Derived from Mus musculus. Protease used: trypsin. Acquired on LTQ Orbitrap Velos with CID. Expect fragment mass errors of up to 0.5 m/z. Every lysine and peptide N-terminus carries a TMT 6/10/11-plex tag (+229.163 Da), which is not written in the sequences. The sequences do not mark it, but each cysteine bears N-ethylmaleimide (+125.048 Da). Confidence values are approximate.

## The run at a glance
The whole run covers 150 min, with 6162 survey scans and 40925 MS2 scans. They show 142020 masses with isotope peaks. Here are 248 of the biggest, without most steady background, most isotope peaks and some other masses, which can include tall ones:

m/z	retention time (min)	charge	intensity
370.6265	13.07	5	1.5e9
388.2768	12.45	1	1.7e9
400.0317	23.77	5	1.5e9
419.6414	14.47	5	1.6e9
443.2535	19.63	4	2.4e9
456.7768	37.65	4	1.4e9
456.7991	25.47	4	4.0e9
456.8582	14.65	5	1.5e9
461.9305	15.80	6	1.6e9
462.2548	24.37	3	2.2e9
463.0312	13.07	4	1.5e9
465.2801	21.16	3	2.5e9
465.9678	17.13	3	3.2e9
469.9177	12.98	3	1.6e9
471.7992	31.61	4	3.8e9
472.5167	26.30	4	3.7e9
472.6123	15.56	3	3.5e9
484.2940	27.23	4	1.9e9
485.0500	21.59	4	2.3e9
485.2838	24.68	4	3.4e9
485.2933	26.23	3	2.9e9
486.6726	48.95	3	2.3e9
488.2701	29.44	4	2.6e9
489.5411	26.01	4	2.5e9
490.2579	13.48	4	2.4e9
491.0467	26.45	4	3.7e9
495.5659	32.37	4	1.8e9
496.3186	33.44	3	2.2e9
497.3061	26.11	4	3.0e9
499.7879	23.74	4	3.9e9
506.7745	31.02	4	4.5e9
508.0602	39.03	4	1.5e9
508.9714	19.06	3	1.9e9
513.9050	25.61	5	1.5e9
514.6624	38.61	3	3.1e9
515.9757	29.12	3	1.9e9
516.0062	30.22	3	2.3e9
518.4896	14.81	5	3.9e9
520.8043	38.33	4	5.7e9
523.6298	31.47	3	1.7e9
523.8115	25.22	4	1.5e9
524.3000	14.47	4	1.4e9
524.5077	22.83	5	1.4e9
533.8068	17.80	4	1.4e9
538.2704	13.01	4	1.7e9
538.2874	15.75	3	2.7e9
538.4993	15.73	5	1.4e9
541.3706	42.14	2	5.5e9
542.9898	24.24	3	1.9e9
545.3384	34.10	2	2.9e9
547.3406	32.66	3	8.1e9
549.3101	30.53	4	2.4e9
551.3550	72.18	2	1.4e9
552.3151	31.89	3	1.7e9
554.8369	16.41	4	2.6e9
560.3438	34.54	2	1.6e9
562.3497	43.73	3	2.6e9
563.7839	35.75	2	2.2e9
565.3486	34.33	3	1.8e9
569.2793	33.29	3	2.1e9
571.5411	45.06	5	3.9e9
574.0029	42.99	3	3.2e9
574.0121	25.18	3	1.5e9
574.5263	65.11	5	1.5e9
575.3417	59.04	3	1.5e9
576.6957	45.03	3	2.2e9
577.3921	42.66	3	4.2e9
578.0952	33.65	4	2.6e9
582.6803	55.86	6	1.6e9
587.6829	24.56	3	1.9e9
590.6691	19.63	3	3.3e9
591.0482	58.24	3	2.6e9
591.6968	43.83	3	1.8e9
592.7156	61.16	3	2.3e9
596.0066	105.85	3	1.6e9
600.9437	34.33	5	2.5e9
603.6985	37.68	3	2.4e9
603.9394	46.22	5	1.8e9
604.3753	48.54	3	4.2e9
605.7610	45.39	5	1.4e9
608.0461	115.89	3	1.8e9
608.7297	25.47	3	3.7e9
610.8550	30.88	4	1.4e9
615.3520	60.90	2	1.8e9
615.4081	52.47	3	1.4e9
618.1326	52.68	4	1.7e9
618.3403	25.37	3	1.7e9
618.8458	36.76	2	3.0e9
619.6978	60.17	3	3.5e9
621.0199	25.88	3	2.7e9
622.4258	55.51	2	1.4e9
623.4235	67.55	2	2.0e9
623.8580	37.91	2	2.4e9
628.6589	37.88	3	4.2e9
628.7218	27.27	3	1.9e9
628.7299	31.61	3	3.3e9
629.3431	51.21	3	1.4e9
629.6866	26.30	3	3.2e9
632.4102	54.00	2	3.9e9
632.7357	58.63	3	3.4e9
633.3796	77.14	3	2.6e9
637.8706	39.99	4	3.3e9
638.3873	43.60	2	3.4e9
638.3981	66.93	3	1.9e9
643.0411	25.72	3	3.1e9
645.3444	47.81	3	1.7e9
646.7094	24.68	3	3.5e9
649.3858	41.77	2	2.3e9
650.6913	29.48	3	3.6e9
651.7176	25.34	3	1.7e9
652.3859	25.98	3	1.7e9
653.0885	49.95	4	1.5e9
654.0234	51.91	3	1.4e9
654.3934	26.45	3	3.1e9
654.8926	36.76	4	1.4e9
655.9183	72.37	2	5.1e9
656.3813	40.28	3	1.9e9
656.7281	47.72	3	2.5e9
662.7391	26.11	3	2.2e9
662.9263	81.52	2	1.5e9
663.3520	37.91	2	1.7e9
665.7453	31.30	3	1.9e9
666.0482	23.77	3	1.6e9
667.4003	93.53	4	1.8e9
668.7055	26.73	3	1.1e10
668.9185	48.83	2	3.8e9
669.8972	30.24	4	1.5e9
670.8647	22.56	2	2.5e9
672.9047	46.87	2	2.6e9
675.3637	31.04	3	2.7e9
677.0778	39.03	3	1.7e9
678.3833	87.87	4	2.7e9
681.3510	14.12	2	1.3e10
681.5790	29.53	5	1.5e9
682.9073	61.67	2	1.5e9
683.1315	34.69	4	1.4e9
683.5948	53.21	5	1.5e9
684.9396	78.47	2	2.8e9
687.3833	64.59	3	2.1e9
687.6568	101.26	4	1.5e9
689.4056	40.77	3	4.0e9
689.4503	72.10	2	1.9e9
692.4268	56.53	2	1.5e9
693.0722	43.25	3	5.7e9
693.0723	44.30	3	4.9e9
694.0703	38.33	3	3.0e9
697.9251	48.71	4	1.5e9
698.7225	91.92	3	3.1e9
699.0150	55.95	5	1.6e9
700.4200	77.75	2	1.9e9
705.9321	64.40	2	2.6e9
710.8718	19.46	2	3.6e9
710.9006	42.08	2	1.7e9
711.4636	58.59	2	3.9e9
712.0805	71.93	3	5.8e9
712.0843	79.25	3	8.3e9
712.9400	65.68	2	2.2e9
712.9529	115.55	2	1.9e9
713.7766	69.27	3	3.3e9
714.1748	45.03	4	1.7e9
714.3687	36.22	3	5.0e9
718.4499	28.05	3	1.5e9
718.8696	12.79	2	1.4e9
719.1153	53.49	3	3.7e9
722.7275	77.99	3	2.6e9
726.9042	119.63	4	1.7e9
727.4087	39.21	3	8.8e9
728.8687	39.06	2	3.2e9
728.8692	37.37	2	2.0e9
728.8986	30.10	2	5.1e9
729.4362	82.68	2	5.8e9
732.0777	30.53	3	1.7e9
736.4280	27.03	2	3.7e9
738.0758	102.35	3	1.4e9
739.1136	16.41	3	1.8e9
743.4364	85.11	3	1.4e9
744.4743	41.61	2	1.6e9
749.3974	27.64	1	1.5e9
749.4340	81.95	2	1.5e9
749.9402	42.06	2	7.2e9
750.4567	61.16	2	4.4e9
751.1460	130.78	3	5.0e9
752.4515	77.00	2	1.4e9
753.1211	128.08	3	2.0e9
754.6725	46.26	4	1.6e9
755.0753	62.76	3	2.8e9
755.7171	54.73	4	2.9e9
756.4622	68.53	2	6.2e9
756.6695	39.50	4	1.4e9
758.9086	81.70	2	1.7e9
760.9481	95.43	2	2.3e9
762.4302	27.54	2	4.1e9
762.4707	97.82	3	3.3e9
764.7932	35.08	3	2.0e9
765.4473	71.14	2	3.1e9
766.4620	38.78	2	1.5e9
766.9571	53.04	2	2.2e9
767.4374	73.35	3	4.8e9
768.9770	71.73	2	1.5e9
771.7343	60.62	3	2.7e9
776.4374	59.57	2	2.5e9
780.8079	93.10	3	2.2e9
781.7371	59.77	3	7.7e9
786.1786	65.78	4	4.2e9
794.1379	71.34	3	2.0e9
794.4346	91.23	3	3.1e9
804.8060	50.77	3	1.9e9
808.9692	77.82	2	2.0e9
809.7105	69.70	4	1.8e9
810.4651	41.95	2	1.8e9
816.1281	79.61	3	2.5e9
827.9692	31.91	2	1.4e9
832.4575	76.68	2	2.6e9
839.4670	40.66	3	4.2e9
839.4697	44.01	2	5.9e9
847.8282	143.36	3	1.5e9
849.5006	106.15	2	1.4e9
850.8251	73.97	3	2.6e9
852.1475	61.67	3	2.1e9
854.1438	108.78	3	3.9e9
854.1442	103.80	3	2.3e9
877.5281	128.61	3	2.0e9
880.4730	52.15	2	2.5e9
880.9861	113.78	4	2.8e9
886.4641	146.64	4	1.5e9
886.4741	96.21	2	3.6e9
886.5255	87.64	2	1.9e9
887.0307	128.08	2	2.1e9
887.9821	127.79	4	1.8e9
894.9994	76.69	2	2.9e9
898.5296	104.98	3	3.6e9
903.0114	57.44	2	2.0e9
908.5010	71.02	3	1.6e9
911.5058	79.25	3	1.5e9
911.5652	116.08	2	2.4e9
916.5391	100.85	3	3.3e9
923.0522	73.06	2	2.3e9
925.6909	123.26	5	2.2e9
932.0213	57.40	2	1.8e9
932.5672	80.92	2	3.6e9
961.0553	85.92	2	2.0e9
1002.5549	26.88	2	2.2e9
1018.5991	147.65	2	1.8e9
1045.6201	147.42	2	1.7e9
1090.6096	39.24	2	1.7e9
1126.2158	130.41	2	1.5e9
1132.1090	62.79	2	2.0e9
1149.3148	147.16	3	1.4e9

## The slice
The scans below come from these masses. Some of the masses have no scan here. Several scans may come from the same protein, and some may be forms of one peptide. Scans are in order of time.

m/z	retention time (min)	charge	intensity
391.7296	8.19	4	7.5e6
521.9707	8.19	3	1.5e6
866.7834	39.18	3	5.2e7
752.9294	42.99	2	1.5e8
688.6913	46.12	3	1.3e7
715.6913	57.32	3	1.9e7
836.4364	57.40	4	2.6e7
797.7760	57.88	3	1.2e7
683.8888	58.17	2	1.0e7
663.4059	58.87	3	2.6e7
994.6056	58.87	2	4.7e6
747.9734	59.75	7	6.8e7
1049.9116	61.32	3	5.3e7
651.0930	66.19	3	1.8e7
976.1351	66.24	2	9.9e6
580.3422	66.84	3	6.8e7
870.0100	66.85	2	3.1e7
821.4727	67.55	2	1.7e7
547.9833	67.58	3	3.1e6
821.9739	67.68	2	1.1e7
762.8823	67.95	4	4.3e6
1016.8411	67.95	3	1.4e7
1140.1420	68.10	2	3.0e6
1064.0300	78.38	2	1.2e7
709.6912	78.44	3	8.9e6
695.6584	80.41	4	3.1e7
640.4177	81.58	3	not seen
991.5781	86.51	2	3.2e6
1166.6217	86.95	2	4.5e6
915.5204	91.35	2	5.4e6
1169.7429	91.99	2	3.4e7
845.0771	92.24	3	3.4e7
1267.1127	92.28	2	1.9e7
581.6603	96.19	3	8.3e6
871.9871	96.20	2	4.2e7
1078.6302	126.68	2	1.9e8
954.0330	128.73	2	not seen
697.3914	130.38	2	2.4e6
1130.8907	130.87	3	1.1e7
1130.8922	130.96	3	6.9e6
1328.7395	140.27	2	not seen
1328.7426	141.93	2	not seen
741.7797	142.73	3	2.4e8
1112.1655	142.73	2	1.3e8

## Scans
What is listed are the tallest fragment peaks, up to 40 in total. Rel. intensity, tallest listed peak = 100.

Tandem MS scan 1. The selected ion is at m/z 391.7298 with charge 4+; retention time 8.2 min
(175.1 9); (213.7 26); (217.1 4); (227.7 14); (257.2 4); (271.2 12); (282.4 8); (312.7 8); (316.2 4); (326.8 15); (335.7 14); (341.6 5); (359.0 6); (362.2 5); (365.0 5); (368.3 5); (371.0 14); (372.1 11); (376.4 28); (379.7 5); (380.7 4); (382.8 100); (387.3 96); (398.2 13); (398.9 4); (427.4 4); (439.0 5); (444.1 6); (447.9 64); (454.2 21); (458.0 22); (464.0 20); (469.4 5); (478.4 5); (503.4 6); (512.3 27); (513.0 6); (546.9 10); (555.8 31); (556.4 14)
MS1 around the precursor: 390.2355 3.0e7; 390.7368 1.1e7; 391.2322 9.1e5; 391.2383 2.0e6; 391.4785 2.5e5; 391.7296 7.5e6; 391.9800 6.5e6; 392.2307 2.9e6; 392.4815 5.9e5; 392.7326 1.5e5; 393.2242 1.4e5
Assignments: 175.1 y1, 227.7 b2++, 271.2 b3++, 335.7 b4++, 376.4 b5-H2O++, 387.3 prec-H2O++++, 398.2 y6++, 447.9 y7++, 454.2 b2, 464.0 b10+++, 512.3 y8++, 555.8 y9++
Ranking:
- SHSEVITHLRR - very high, 99%

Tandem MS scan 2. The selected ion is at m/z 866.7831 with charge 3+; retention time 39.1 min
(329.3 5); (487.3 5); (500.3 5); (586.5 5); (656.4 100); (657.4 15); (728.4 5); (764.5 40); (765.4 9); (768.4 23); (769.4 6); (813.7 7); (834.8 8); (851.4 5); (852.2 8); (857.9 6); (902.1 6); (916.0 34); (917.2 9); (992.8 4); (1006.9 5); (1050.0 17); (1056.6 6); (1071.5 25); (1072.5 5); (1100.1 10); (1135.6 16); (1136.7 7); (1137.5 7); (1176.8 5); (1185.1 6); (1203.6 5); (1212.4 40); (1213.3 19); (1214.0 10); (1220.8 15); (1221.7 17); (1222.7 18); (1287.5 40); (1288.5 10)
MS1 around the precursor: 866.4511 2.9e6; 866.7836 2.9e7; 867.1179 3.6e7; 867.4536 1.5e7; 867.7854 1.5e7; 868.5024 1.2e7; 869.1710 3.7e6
Assignments: 329.3 b1, 487.3 b3, 500.3 y4, 586.5 b4, 656.4 y10++, 728.4 b6, 764.5 y12++, 768.4 y7, 769.4 y7 isotope, 851.4 b12++, 916.0 b13++, 992.8 b15++, 1006.9 y16++, 1050.0 b16++, 1056.6 y17++, 1071.5 b8, 1072.5 b8 isotope, 1100.1 y18++, 1135.6 y19++, 1203.6 b19-H2O++, 1212.4 b19++, 1287.5 b10, 1288.5 b10 isotope
Ranking:
- VASVAACDTDGKEPGNPLDR - very high, 99%

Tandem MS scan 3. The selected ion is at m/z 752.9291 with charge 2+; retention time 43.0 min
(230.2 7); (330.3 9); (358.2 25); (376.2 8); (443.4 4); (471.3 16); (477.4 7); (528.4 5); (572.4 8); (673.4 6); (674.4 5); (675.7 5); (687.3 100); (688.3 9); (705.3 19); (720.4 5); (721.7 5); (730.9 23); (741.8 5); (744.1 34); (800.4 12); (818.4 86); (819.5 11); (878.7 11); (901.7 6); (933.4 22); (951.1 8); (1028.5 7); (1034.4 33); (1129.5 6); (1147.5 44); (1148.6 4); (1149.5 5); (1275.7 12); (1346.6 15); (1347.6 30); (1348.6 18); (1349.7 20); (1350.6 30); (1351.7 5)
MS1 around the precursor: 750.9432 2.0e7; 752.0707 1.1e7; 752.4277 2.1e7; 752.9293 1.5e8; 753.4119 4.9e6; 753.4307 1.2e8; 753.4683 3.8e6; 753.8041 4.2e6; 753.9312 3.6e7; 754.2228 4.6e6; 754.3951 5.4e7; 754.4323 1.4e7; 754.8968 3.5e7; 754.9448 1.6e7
Assignments: 330.3 a1, 358.2 b1, 376.2 y1, 443.4 a2, 471.3 b2, 477.4 y2, 572.4 b3, 687.3 b4, 705.3 y3, 744.1 prec-H2O++, 800.4 b5, 818.4 y4, 819.5 y4 isotope, 933.4 y5, 1028.5 b6, 1034.4 y6, 1147.5 y7, 1148.6 y7 isotope
Ranking:
- QLTDLCTK - very high, 99%

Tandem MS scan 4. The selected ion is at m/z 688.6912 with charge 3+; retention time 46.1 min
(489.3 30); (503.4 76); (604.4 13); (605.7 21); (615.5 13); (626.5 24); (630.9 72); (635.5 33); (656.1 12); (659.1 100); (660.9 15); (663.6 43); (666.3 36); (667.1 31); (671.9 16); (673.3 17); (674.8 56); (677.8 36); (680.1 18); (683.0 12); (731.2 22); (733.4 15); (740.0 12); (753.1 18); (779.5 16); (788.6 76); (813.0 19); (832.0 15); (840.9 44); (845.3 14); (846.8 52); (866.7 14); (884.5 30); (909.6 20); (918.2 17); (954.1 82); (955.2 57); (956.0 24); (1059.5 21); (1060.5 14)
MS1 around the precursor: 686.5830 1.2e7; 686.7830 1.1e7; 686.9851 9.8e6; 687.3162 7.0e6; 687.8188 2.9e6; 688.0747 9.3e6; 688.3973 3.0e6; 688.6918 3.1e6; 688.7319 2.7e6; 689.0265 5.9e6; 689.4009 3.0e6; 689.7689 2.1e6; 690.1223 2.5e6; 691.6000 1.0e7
Assignments: 489.3 y2, 503.4 b6++, 604.4 y3, 666.3 b8++, 683.0 prec-H2O+++, 731.2 b9++, 733.4 y4, 788.6 b10++, 845.3 b11++, 1059.5 y6, 1060.5 y6 isotope
Ranking:
- FERPMDYYEDLK - low, 60%

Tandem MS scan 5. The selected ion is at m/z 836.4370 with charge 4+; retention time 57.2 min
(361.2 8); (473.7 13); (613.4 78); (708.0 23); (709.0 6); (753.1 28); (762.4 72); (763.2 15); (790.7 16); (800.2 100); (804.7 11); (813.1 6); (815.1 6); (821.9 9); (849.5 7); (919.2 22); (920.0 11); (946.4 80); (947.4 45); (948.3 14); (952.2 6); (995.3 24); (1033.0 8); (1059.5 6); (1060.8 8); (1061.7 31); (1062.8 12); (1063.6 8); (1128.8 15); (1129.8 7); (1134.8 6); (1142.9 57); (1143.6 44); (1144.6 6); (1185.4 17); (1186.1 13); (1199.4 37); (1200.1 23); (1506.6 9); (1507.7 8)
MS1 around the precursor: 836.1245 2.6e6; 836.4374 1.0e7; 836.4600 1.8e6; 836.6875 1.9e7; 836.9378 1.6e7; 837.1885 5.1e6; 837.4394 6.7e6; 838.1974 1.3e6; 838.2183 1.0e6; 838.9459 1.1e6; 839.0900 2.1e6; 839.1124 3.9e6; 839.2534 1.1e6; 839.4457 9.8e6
Assignments: 361.2 y2, 473.7 y7++, 613.4 b14+++, 708.0 b10++ or b18+++, 762.4 b19+++, 800.2 b20+++, 813.1 b12++, 849.5 y6, 919.2 b14++, 946.4 y7, 947.4 y7 isotope, 1033.0 b17++, 1059.5 y8, 1060.8 b18++, 1142.9 b19++, 1199.4 b20++, 1200.1 y21++, 1506.6 y13, 1507.7 y13 isotope
Ranking:
- FREPNAQVSRPIPDIGGGYIPTEEEWR - high, 90%

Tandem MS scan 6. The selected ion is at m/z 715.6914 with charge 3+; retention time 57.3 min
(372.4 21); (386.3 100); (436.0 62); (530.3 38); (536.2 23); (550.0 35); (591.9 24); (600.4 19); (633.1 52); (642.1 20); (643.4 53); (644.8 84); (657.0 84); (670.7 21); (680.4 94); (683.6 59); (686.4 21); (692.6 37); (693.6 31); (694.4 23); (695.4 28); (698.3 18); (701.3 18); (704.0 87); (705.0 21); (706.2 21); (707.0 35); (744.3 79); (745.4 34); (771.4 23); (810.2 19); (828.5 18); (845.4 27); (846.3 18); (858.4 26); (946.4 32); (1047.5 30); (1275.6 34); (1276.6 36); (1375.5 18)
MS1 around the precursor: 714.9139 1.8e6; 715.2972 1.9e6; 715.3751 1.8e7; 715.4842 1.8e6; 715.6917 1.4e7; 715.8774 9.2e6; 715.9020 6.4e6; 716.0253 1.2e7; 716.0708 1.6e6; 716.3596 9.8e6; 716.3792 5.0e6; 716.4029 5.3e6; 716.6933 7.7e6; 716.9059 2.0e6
Assignments: 386.3 b4++, 436.0 b5++, 530.3 b2, 550.0 b6++, 600.4 b7++, 643.4 b3, 692.6 b9-H2O++, 701.3 b9++, 744.3 y5, 745.4 y5 isotope, 771.4 b4, 845.4 y6, 846.3 y6 isotope, 946.4 y7, 1047.5 y8, 1275.6 y9
Ranking:
- YHIQVCTTTPCMLR - very high, 99%

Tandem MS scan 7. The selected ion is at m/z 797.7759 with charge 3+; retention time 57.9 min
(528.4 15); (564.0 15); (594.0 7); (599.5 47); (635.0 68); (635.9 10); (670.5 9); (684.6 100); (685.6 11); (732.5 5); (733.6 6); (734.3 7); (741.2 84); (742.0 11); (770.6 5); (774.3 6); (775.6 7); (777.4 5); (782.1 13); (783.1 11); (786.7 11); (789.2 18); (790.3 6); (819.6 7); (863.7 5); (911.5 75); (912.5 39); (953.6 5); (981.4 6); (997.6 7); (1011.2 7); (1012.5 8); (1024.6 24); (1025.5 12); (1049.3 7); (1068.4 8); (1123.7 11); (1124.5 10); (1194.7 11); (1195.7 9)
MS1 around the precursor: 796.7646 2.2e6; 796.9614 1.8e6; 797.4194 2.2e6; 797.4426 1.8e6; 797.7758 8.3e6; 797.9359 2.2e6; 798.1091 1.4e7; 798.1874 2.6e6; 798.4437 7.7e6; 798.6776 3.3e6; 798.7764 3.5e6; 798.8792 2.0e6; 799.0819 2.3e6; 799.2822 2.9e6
Assignments: 528.4 b7++, 564.0 b8++, 599.5 b9++, 635.0 b10++, 684.6 b11++, 741.2 b12++, 789.2 b13++, 911.5 y8, 912.5 y8 isotope, 1024.6 y9, 1025.5 y9 isotope, 1123.7 y10, 1194.7 y11, 1195.7 y11 isotope
Ranking:
- NYPEGHQAAAVLPVLDLAQR - very high, 99%

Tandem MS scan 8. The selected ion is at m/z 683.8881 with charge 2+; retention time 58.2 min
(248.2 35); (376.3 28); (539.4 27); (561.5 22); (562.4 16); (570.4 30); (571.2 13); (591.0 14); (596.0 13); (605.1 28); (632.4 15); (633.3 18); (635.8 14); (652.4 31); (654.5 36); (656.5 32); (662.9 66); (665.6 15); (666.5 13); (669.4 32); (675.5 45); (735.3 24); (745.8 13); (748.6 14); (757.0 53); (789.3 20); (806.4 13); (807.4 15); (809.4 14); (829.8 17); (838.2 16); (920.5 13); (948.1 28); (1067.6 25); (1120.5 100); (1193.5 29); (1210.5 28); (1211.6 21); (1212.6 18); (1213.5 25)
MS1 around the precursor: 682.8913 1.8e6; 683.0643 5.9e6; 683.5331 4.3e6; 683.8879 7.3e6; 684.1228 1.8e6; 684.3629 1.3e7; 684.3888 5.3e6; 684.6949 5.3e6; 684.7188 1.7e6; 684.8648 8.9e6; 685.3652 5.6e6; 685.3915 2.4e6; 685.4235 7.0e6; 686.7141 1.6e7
Assignments: 376.3 y1, 561.5 b3, 632.4 b4, 735.3 y3, 789.3 y4-NH3, 806.4 y4
Ranking:
- AFLACMK - high, 85%

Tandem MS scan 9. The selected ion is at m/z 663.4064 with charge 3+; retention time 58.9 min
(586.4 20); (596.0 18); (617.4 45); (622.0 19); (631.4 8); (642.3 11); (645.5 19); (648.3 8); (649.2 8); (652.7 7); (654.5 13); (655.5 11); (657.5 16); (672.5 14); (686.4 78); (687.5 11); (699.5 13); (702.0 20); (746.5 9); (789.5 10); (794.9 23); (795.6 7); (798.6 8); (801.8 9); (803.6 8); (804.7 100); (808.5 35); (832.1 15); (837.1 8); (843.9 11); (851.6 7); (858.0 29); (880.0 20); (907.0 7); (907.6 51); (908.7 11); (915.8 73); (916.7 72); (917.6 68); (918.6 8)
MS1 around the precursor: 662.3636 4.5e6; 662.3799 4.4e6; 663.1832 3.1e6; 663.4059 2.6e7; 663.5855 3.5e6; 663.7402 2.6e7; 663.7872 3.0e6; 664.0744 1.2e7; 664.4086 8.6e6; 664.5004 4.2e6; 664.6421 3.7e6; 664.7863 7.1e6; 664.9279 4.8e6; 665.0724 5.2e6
Assignments: 586.4 b4, 596.0 y8++, 617.4 y5, 622.0 b8++, 645.5 y9++, 686.4 b9++, 699.5 b5, 702.0 y10++, 746.5 y6, 798.6 b6, 808.5 b11++, 851.6 y13++, 858.0 b12++, 907.6 b13++
Ranking:
- GIGELVSKEPFVVR - very high, 99%

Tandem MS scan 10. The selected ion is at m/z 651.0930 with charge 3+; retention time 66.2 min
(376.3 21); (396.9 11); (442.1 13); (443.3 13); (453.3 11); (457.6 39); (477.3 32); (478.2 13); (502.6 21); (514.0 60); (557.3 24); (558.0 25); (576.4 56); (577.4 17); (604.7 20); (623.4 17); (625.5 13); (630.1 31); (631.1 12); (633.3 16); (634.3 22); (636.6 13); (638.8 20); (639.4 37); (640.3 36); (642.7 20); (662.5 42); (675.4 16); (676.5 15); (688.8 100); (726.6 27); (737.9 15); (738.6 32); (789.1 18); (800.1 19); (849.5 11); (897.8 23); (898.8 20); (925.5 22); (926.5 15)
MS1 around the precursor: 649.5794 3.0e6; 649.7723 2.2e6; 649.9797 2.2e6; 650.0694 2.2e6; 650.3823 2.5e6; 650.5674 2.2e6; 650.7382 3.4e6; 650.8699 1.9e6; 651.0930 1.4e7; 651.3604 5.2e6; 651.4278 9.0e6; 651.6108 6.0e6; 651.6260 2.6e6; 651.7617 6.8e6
Assignments: 376.3 y1, 457.6 b4++, 477.3 y2, 478.2 y2 isotope, 514.0 b5++, 557.3 b6++, 576.4 y3, 577.4 y3 isotope, 633.3 y9++, 675.4 y4, 688.8 b8++, 737.9 b9++, 925.5 y6, 926.5 y6 isotope
Ranking:
- VKNLISYVVTK - very high, 99%

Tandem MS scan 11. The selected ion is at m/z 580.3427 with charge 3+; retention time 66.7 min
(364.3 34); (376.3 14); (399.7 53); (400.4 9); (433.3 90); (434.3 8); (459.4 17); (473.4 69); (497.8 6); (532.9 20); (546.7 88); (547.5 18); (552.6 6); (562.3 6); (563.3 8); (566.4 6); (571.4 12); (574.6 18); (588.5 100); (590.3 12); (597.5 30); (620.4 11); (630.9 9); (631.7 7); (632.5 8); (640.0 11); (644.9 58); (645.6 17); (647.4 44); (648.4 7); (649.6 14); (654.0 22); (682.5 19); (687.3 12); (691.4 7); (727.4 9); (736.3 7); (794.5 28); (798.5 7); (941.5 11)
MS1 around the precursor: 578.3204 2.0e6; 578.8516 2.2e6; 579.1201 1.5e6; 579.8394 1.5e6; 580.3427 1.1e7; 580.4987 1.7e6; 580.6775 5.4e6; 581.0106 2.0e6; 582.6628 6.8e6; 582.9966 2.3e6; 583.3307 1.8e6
Assignments: 364.3 b4++, 376.3 y1, 399.7 b5++, 433.3 y2, 434.3 y2 isotope, 473.4 b6++, 497.8 y7-H2O++, 546.7 b7++, 562.3 a3, 566.4 y8-H2O++, 574.6 prec-H2O+++, 588.5 b8-H2O++, 590.3 b3, 597.5 b8++, 640.0 y9-H2O++, 644.9 b9-H2O++, 647.4 y4, 648.4 y4 isotope, 654.0 b9++, 682.5 b10++, 727.4 b4, 794.5 y5, 798.5 b5, 941.5 y6
Ranking:
- NVFHAFFTIGK - very high, 99%

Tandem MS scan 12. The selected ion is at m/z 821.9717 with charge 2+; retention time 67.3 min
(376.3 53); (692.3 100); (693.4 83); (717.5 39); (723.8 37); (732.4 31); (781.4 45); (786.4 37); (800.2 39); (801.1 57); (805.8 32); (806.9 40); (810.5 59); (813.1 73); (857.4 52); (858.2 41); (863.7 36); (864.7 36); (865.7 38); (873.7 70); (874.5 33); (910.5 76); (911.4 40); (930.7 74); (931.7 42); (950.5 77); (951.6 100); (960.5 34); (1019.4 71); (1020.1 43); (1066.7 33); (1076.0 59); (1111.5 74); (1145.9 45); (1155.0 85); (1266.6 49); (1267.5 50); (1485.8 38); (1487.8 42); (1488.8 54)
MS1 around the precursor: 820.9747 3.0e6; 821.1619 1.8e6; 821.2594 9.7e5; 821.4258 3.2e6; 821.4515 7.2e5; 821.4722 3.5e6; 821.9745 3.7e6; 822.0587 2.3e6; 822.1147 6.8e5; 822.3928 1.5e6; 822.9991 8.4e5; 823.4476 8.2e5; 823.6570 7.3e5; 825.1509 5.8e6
Assignments: 376.3 y1, 692.3 b4, 732.4 y5, 863.7 y6, 910.5 b6, 911.4 b6 isotope, 950.5 y7, 1266.6 b10
Ranking:
- FSIDSMTGVVK as its M+1 isotope - low, 45%
- M[Oxidation]SEWMKK - very low, 5%
More than one sequence is compatible with the scan.

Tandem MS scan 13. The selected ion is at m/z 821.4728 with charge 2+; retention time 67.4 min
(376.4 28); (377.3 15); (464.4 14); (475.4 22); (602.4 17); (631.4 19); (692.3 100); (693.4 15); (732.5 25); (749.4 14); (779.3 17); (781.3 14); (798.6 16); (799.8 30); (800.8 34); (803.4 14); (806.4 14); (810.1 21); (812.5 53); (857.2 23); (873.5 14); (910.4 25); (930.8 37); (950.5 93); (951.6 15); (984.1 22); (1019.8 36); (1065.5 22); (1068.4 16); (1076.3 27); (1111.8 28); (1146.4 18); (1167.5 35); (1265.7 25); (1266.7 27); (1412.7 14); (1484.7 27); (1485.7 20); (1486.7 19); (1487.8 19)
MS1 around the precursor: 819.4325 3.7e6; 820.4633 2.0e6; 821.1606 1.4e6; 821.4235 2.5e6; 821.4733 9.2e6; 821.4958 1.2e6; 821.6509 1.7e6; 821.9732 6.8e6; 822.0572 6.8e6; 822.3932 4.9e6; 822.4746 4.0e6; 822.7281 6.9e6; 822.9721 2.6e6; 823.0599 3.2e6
Assignments: 376.4 y1, 377.3 b1, 464.4 b2, 475.4 y2, 631.4 y4, 692.3 b4, 693.4 b4 isotope, 732.5 y5, 779.3 b5, 812.5 prec-H2O++, 910.4 b6, 950.5 y7, 951.6 y7 isotope, 1065.5 y8, 1068.4 b8, 1167.5 b9, 1265.7 y10, 1266.7 b10
Ranking:
- FSIDSMTGVVK - very high, 99%

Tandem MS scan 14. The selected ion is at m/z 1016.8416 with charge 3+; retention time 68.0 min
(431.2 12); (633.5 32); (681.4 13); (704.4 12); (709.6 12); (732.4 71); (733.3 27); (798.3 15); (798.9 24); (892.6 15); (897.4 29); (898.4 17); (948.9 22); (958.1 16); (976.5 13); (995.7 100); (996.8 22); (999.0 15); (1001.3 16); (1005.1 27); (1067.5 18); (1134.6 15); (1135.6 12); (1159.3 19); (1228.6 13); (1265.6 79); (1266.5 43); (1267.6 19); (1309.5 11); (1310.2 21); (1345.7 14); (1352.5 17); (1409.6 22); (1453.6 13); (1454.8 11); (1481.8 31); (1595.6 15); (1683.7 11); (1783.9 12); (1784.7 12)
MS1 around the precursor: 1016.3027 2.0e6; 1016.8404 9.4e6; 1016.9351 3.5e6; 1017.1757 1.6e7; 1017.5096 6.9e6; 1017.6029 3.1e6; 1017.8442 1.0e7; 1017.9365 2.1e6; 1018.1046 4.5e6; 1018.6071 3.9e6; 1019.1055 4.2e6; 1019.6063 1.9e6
Assignments: 431.2 y4, 633.5 y12++, 681.4 y6, 704.4 a4, 732.4 b4, 733.3 b4 isotope, 798.3 b12++, 892.6 b14++, 897.4 y8, 898.4 y8 isotope, 948.9 y18-H2O++, 958.1 y18++, 976.5 b6, 1067.5 y10, 1134.6 b8, 1135.6 b8 isotope, 1159.3 y22++, 1265.6 y12, 1266.5 y12 isotope, 1309.5 b22++, 1352.5 b10, 1409.6 b24++, 1453.6 y14, 1454.8 y14 isotope, 1595.6 b12, 1783.9 b14, 1784.7 b14 isotope
Ranking:
- YEPIPFSASMNESTPTGITDHIAQGR - high, 90%

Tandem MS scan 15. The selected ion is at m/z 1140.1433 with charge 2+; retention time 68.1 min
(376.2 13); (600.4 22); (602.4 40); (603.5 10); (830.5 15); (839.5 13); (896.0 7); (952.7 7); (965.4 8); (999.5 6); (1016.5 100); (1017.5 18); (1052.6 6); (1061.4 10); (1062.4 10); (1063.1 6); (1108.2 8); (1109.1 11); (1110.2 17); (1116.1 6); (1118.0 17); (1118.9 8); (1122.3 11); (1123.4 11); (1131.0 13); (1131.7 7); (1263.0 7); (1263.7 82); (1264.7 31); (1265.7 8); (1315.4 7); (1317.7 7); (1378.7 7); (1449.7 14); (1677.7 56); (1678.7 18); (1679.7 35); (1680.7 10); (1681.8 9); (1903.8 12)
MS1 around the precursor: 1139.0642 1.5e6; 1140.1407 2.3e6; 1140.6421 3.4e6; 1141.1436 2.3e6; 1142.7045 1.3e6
Assignments: 376.2 y1, 600.4 b3, 602.4 y3, 603.5 y3 isotope, 830.5 b5, 839.5 b13++, 896.0 b14++, 952.7 b15++, 965.4 y6, 999.5 b7-NH3, 1016.5 b7, 1017.5 b7 isotope, 1131.0 prec-H2O++, 1263.7 y9, 1264.7 y9 isotope, 1378.7 y10, 1449.7 y11, 1677.7 b13, 1678.7 b13 isotope, 1679.7 y13, 1680.7 y13 isotope
Ranking:
- RVDTEADLGQFTDIIK - very high, 99%

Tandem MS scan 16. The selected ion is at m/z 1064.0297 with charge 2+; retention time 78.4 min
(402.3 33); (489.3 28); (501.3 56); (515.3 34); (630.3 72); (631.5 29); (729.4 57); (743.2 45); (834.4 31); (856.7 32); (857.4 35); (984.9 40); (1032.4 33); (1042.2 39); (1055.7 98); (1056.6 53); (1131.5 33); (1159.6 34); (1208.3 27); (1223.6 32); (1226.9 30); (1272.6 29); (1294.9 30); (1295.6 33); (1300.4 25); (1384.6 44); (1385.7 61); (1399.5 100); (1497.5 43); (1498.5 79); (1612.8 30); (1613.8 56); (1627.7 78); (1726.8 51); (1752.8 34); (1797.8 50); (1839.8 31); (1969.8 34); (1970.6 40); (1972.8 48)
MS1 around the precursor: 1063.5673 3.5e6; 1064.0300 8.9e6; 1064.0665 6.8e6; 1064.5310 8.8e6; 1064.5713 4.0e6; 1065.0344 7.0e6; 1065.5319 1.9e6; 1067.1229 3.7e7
Assignments: 402.3 b2, 501.3 b3, 515.3 y4, 630.3 b4, 631.5 b4 isotope, 729.4 b5, 743.2 y5, 1384.6 b10, 1497.5 y11, 1612.8 b11
Ranking:
- TAVEVCNSILCPENR - very high, 99%

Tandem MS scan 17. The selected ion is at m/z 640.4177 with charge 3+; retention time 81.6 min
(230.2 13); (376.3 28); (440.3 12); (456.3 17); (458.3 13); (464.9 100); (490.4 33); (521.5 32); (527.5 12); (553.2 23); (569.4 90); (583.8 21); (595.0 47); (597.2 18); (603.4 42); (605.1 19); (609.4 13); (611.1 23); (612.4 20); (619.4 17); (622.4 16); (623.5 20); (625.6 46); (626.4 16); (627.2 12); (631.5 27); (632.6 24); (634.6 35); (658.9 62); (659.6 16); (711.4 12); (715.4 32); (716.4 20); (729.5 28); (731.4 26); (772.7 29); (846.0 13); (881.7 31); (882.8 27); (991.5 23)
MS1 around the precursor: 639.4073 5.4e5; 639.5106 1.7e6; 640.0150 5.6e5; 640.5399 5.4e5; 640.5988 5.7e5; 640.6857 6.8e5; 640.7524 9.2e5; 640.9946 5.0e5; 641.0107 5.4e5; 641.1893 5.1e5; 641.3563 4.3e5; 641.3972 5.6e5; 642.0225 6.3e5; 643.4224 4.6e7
Assignments: 376.3 y1, 464.9 b4++, 490.4 y2, 521.5 b5++, 595.0 b6++, 603.4 y3, 634.6 prec-H2O+++, 658.9 b7++, 715.4 b8++, 731.4 y4, 772.7 b9++, 991.5 y6
Ranking:
- KILDLFQLNK - moderate, 70%
- DLLKFIQLNK - very low, 25%
More than one sequence is compatible with the scan.

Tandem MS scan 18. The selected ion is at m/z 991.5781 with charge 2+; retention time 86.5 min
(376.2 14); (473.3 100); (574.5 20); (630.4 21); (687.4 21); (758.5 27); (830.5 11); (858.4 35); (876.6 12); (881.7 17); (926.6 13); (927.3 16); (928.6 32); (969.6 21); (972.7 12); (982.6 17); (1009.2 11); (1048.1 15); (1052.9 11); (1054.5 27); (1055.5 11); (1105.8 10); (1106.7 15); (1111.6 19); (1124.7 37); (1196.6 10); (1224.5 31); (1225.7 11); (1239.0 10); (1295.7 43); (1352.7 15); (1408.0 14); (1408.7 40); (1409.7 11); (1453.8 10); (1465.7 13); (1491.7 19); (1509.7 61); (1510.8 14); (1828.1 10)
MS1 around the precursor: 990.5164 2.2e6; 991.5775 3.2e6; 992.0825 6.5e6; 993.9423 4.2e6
Assignments: 376.2 y1, 473.3 y2, 574.5 y3, 630.4 b4, 687.4 y4, 758.5 y5, 830.5 a5, 858.4 b5, 927.3 a6, 928.6 y7, 982.6 prec-H2O++, 1054.5 b7, 1055.5 b7 isotope, 1106.7 y9-H2O, 1111.6 b8, 1124.7 y9, 1196.6 a9, 1224.5 b9, 1225.7 b9 isotope, 1295.7 b10, 1352.7 y10, 1408.7 b11, 1409.7 b11 isotope, 1453.8 y11, 1491.7 b12-H2O, 1509.7 b12, 1510.8 b12 isotope
Ranking:
- EGLTCPVGIALTPK - very high, 99%

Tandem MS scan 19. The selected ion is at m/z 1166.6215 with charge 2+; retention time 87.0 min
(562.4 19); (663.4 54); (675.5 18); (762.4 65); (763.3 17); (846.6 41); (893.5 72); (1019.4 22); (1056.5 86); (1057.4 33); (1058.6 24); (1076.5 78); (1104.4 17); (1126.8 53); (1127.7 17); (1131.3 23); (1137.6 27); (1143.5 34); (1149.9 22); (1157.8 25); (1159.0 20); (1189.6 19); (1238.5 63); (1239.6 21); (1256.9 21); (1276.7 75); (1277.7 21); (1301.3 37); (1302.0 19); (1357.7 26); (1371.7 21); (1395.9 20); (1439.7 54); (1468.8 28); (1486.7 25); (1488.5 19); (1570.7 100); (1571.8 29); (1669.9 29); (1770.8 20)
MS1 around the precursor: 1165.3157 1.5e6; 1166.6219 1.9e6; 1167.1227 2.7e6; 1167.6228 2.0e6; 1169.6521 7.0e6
Assignments: 562.4 y3, 663.4 b4, 675.5 y4, 762.4 b5, 763.3 b5 isotope, 846.6 y6, 893.5 b6, 1056.5 b7, 1057.4 b7 isotope, 1076.5 y8, 1143.5 b8, 1157.8 prec-H2O++, 1189.6 y9, 1276.7 y10, 1277.7 y10 isotope, 1357.7 b10, 1439.7 y11, 1468.8 b11-H2O, 1486.7 b11, 1570.7 y12, 1571.8 y12 isotope, 1669.9 y13, 1770.8 b14
Ranking:
- AFSQVMYSITEGNIGEK - very high, 99%

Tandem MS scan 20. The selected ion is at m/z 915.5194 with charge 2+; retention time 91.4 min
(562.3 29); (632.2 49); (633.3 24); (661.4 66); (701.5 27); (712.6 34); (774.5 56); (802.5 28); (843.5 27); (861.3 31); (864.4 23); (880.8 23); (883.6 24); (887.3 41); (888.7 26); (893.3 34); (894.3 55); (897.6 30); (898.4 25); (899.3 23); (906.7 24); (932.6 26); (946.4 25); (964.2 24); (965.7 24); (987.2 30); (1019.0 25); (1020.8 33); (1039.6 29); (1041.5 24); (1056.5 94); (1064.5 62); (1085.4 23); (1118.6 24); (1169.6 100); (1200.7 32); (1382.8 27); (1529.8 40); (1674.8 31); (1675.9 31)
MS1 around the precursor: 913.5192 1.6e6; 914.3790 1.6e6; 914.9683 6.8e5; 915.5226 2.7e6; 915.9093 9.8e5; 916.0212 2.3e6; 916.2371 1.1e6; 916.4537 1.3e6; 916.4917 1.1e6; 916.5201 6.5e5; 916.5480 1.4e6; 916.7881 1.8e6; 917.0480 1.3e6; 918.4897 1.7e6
Assignments: 562.3 b3, 661.4 b4, 712.6 y7, 774.5 b5, 843.5 b6-H2O, 898.4 y8, 906.7 prec-H2O++, 932.6 b7, 1039.6 y10-NH3, 1056.5 y10, 1118.6 b8, 1169.6 y11, 1382.8 y13, 1529.8 y14
Ranking:
- AFNVISAWALQAGPR - very high, 99%

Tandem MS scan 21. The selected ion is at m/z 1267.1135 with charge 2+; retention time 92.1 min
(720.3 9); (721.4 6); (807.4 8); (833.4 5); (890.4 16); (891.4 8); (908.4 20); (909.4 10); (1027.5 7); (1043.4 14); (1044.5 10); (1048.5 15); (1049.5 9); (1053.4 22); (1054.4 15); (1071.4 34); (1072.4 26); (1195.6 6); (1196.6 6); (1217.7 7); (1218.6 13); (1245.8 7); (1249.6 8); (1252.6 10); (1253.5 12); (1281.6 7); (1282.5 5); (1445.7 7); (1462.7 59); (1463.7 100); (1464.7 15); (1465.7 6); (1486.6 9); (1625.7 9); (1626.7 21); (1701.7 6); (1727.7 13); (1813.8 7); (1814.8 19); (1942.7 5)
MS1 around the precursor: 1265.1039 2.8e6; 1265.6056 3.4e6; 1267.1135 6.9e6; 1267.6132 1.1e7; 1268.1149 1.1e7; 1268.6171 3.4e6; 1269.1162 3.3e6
Assignments: 720.3 y6 or b3, 807.4 b4, 833.4 y7, 890.4 b5-H2O, 908.4 b5, 909.4 b5 isotope, 1043.4 a6, 1048.5 y9, 1049.5 y9 isotope, 1053.4 b6-H2O, 1054.4 b6-H2O isotope, 1071.4 b6, 1072.4 b6 isotope, 1195.6 y10, 1252.6 y11, 1253.5 a8, 1281.6 b8, 1282.5 b8 isotope, 1445.7 y13-NH3, 1462.7 y13, 1625.7 y14
Ranking:
- DCFSTYPLGFSQLQASQMR - very high, 99%

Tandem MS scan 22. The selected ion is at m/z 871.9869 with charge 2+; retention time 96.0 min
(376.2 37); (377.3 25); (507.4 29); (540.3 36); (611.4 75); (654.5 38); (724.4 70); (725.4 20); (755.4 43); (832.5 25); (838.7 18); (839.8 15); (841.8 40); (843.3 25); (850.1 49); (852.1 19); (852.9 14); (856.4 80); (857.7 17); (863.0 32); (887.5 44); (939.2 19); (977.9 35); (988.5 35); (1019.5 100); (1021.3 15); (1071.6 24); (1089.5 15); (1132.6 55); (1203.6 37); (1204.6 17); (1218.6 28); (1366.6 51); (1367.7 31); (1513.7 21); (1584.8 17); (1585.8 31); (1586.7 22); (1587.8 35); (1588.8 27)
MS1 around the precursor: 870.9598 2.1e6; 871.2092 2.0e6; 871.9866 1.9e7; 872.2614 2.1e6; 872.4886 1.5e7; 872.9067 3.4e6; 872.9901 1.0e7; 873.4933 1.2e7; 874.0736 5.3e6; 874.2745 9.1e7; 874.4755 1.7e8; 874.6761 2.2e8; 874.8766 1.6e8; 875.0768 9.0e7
Assignments: 376.2 y1, 507.4 y2, 540.3 b2, 611.4 b3, 654.5 y3, 724.4 b4, 725.4 b4 isotope, 755.4 y4, 856.4 y5, 863.0 prec-H2O++, 887.5 b5, 988.5 b6, 1019.5 y6, 1071.6 b7-H2O, 1089.5 b7, 1132.6 y7, 1203.6 y8, 1204.6 y8 isotope, 1218.6 b8-H2O, 1366.6 y9
Ranking:
- FYALYTTFMK - very high, 99%

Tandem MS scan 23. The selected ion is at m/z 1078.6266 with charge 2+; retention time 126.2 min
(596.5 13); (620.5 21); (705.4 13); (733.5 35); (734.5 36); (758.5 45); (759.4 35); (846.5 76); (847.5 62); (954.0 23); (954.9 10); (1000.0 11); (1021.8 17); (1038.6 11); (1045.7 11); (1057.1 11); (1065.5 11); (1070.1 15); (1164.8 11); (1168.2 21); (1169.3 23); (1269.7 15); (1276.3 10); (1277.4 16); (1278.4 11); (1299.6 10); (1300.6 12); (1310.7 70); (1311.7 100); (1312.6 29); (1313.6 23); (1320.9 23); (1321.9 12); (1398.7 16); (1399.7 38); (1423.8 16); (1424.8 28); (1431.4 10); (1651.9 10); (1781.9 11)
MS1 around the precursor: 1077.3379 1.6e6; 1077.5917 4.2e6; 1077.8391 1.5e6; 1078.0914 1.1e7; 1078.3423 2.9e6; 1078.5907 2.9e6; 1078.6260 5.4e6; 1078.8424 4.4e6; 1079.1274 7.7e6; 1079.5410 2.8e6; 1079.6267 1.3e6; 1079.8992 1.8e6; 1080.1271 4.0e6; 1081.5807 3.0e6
Assignments: 620.5 b3, 705.4 a4, 733.5 b4, 758.5 y4, 846.5 b5, 1299.6 b8, 1310.7 y8, 1398.7 b9, 1423.8 y9
Ranking:
- YLNILPCQVPVWK - high, 90%

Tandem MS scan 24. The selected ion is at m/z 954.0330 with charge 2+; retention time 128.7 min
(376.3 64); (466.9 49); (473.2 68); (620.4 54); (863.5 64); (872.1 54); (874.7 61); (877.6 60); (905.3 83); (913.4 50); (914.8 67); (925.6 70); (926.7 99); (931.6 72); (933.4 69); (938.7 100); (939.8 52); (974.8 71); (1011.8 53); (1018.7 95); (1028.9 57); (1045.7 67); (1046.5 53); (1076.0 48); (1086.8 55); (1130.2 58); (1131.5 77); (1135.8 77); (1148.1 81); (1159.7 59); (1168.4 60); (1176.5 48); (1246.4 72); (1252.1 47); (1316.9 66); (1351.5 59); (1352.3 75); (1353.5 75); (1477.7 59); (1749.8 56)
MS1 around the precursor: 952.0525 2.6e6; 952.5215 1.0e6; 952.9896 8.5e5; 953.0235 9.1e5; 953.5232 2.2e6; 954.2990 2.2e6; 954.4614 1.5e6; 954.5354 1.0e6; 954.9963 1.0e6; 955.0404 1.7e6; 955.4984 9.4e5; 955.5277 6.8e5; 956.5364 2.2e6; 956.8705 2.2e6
Assignments: 376.3 y1, 620.4 y3, 933.4 b5, 974.8 y6, 1159.7 b7, 1477.7 y9
Ranking:
- EAFCQLLQLMK - high, 90%

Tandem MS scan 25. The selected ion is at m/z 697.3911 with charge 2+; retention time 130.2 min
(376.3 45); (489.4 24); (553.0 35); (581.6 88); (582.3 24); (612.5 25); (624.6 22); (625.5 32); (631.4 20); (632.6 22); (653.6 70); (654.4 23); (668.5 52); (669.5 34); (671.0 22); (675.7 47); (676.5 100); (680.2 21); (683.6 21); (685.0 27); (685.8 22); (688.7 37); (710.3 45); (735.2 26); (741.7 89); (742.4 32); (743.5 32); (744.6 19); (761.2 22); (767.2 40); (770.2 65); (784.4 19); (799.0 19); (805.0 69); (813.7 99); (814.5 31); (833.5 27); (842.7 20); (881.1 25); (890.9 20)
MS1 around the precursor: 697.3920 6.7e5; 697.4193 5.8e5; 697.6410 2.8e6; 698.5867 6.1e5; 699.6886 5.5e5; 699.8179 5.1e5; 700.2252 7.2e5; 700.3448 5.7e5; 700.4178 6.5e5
Assignments: no assignments
Ranking: unknown

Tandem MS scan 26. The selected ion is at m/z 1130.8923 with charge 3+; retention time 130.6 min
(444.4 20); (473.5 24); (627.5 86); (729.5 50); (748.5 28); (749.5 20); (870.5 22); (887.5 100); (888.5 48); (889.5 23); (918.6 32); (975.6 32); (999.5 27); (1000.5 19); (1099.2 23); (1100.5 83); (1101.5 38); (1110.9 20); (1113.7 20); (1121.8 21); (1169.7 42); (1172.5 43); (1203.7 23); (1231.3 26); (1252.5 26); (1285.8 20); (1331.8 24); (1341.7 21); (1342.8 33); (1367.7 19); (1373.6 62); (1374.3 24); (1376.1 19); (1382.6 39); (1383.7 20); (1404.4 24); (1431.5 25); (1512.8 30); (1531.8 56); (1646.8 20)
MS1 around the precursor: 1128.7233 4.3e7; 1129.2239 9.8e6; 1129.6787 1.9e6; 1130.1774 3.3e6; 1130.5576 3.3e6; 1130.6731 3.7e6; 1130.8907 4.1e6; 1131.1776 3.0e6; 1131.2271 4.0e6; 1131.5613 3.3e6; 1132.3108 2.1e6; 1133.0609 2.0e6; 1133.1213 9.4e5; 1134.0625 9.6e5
Assignments: 444.4 y6++, 473.5 y2, 627.5 y4, 870.5 b5, 887.5 y6, 888.5 y6 isotope, 999.5 b6, 1000.5 b6 isotope, 1100.5 b7, 1101.5 b7 isotope, 1373.6 y21++, 1382.6 b20++
Ranking:
- EVWLLETPQADDFWCEGEPYPGPK as its M+1 isotope - high, 85%

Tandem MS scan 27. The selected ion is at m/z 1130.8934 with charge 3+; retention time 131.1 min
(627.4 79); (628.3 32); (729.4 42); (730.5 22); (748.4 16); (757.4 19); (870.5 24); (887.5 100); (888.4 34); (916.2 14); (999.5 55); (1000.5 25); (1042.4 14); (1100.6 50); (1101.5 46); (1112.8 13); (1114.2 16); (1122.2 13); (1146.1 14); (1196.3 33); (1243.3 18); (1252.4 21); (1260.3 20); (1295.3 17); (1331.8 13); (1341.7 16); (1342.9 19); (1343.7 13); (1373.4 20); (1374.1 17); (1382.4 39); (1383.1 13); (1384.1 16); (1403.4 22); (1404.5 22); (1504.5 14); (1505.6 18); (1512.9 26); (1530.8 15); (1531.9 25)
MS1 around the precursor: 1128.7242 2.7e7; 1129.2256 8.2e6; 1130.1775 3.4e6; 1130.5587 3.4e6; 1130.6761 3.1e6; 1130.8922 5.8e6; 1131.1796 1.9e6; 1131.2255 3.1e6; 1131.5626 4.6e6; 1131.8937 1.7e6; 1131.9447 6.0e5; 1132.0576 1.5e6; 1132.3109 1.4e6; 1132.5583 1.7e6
Assignments: 627.4 y4, 628.3 y4 isotope, 757.4 b4, 870.5 b5, 887.5 y6, 888.4 y6 isotope, 999.5 b6, 1000.5 b6 isotope, 1100.6 b7, 1196.3 y18++, 1374.1 y21++, 1382.4 b20++
Ranking:
- EVWLLETPQADDFWCEGEPYPGPK as its M+1 isotope - high, 90%

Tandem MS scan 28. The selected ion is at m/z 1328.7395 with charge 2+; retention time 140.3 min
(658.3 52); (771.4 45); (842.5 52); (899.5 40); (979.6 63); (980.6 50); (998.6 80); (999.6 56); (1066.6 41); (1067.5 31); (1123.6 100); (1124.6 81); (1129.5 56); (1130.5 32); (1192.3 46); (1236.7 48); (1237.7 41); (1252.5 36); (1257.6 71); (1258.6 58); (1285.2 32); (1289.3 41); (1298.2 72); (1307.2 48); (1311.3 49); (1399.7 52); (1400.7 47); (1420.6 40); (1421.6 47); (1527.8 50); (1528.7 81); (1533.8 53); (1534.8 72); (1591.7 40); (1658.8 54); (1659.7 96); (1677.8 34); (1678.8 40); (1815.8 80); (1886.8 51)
Assignments: 658.3 b6, 771.4 b7, 842.5 b8, 899.5 b9, 979.6 y6, 998.6 b10, 999.6 b10 isotope, 1066.6 y7, 1067.5 y7 isotope, 1123.6 y8, 1124.6 y8 isotope, 1129.5 b11, 1130.5 b11 isotope, 1236.7 y9, 1237.7 y9 isotope, 1257.6 b13, 1258.6 b13 isotope, 1399.7 y10, 1400.7 y10 isotope, 1420.6 b14, 1527.8 y12, 1533.8 b15, 1658.8 y13, 1677.8 b17, 1678.8 b17 isotope
Ranking:
- SAAAGALAGVMGAYLGSPIYMVK - very high, 99%

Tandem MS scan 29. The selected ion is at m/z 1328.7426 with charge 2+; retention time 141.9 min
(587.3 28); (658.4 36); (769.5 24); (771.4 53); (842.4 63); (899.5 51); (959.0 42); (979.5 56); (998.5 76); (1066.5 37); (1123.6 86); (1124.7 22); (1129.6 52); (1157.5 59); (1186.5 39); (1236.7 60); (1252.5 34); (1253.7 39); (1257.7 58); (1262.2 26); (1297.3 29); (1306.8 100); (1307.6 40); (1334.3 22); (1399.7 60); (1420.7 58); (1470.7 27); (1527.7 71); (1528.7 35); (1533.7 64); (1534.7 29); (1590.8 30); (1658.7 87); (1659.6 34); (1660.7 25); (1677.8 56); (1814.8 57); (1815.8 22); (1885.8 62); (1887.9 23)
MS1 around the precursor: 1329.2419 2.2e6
The same precursor as scan 28, but 2 min later. Shared peaks include scan 28's b17, y6, y7, y8, y9, y10, y12 and y13.
Assignments: 587.3 b5, 658.4 b6, 769.5 y4, 771.4 b7, 842.4 b8, 899.5 b9, 979.5 y6, 998.5 b10, 1066.5 y7, 1123.6 y8, 1124.7 y8 isotope, 1129.6 b11, 1186.5 b12, 1236.7 y9, 1257.7 b13, 1399.7 y10, 1420.7 b14, 1470.7 y11, 1527.7 y12, 1528.7 y12 isotope, 1533.7 b15, 1534.7 b15 isotope, 1590.8 b16, 1658.7 y13, 1659.6 y13 isotope, 1677.8 b17, 1814.8 y15, 1815.8 y15 isotope, 1885.8 y16, 1887.9 b19
Ranking:
- SAAAGALAGVMGAYLGSPIYMVK - very high, 99%

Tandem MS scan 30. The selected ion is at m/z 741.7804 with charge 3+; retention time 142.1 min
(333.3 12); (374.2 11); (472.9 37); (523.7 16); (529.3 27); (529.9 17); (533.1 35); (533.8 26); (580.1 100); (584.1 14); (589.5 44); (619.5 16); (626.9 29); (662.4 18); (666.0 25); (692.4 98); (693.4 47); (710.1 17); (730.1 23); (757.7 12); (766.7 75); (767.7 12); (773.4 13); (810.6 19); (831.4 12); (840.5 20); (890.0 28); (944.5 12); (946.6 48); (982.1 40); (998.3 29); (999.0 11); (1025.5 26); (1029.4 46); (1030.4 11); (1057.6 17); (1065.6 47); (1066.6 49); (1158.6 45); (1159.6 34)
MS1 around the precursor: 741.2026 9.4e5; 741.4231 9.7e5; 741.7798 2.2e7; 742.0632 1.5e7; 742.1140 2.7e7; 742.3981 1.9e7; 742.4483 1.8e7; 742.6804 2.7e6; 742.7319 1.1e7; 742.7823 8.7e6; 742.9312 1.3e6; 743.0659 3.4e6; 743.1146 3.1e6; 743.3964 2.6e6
Assignments: 529.3 b8++, 533.1 y9++, 580.1 b9++, 584.1 y10++, 619.5 b10-H2O++, 692.4 y6, 693.4 y6 isotope, 710.1 b11++, 766.7 b12++, 831.4 b6, 944.5 b7, 1025.5 b17++, 1057.6 b8, 1065.6 y9, 1158.6 b9, 1159.6 b9 isotope
Ranking:
- ALSQAMLLTPYLPPPLLR - high, 90%

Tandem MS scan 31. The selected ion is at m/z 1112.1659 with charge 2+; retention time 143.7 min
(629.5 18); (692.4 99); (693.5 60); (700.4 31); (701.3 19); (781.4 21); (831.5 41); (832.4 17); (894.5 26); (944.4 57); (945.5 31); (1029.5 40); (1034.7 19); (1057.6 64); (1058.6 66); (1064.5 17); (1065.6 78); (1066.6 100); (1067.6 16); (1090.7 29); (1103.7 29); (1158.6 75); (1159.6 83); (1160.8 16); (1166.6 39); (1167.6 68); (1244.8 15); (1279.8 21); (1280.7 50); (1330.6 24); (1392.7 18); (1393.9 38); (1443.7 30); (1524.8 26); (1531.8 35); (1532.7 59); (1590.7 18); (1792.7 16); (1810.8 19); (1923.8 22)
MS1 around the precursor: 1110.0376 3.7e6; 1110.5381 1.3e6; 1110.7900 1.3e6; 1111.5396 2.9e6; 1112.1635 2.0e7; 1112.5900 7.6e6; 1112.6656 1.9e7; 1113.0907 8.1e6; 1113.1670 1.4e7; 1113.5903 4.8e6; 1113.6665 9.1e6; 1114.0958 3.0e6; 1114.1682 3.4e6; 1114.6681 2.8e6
The same neutral mass as scan 30, at another charge, but 2 min later. Recurring here: that scan's b6, b7, b8, b9, y6 and y9.
Assignments: 629.5 b4, 692.4 y6, 700.4 b5, 831.5 b6, 832.4 b6 isotope, 944.4 b7, 945.5 b7 isotope, 1057.6 b8, 1065.6 y9, 1158.6 b9, 1166.6 y10, 1279.8 y11, 1392.7 y12, 1531.8 b12
Ranking:
- ALSQAMLLTPYLPPPLLR - high, 90%

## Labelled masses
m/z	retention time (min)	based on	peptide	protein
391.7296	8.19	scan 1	SHSEVITHLRR	Letmd1
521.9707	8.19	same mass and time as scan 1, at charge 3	SHSEVITHLRR	Letmd1
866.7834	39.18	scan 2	VASVAACDTDGKEPGNPLDR	Tefm
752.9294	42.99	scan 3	QLTDLCTK	Letmd1
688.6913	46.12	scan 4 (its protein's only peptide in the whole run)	FERPMDYYEDLK (uncertain)	Nectin3, if the peptide is right (rests on one peptide)
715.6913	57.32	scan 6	YHIQVCTTTPCMLR	Ndufv2
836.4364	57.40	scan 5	FREPNAQVSRPIPDIGGGYIPTEEEWR	Ociad1
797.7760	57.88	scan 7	NYPEGHQAAAVLPVLDLAQR	Ndufv2
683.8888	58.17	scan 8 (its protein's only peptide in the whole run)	AFLACMK	Fam120c (rests on one peptide)
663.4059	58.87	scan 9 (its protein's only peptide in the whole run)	GIGELVSKEPFVVR	Exd2 (rests on one peptide)
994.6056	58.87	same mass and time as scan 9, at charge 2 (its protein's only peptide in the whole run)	GIGELVSKEPFVVR	Exd2 (rests on one peptide)
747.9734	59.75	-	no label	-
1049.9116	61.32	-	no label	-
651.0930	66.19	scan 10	VKNLISYVVTK	Letmd1
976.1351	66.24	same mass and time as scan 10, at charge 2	VKNLISYVVTK	Letmd1
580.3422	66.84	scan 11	NVFHAFFTIGK	Slc25a35
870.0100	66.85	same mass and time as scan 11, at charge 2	NVFHAFFTIGK	Slc25a35
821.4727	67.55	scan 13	FSIDSMTGVVK	Fat1
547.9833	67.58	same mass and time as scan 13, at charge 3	FSIDSMTGVVK	Fat1
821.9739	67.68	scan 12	FSIDSMTGVVK as its M+1 isotope (only a guess)	Fat1, if the peptide is right
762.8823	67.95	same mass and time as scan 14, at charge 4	YEPIPFSASMNESTPTGITDHIAQGR	a variant or close relative of Ociad1
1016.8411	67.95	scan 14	YEPIPFSASMNESTPTGITDHIAQGR	a variant or close relative of Ociad1
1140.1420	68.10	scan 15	RVDTEADLGQFTDIIK	Cd14
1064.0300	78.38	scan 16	TAVEVCNSILCPENR	Tefm
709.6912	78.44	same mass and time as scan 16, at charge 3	TAVEVCNSILCPENR	Tefm
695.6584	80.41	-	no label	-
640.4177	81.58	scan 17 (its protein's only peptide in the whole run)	KILDLFQLNK (uncertain)	Kdm5b, if the peptide is right (rests on one peptide)
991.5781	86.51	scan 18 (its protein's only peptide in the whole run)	EGLTCPVGIALTPK	Trim32 (rests on one peptide)
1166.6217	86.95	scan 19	AFSQVMYSITEGNIGEK	Fat1
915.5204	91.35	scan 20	AFNVISAWALQAGPR	Steap3
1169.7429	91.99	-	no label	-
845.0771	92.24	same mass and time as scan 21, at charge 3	DCFSTYPLGFSQLQASQMR	Letmd1
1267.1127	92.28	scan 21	DCFSTYPLGFSQLQASQMR	Letmd1
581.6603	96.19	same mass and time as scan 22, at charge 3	FYALYTTFMK	Letmd1
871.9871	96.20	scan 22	FYALYTTFMK	Letmd1
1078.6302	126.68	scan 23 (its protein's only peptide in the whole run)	YLNILPCQVPVWK	Wdr59 (rests on one peptide)
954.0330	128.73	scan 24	EAFCQLLQLMK	Inppl1
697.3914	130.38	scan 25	no label	-
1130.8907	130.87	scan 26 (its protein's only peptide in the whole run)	EVWLLETPQADDFWCEGEPYPGPK as its M+1 isotope	Ado (rests on one peptide)
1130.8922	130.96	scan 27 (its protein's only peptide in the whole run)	EVWLLETPQADDFWCEGEPYPGPK as its M+1 isotope	Ado (rests on one peptide)
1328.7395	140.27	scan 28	SAAAGALAGVMGAYLGSPIYMVK	Slc25a35
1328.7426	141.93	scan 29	SAAAGALAGVMGAYLGSPIYMVK	Slc25a35
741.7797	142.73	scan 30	ALSQAMLLTPYLPPPLLR	Letmd1
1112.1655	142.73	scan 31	ALSQAMLLTPYLPPPLLR	Letmd1

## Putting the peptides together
- Scans 1, 3, 10, 21, 22, 30 and 31: 6 peptides of LETM1 domain-containing protein 1 (Letmd1, Q924L1). These scans cover residues 53-63, 82-91, 190-200, 213-220 and 237-273 of its 360 residues.
- Scans 2 and 16: 2 peptides of Transcription elongation factor, mitochondrial (Tefm, Q5SSK3). These scans cover residues 47-66 and 128-142 of its 364 residues.
- Scans 5 and 14: 2 peptides of OCIA domain-containing protein 1 (Ociad1, Q9CRD0) or of its close relatives.
- Scans 6 and 7: 2 peptides of NADH dehydrogenase [ubiquinone] flavoprotein 2, mitochondrial (Ndufv2, Q9D6J6). These scans cover residues 68-87 and 129-142 of its 248 residues.
- Scans 11, 28 and 29: 2 peptides of Solute carrier family 25 member 35 (Slc25a35, Q5SWT3). These scans cover residues 45-55 and 105-127 of its 300 residues.
- Scans 13 and 19: 2 peptides of FAT atypical cadherin 1 (Fat1, A0A1L1SQU7). These scans cover residues 869-879 and 1935-1951 of its 4645 residues. Scan 12 may belong here too.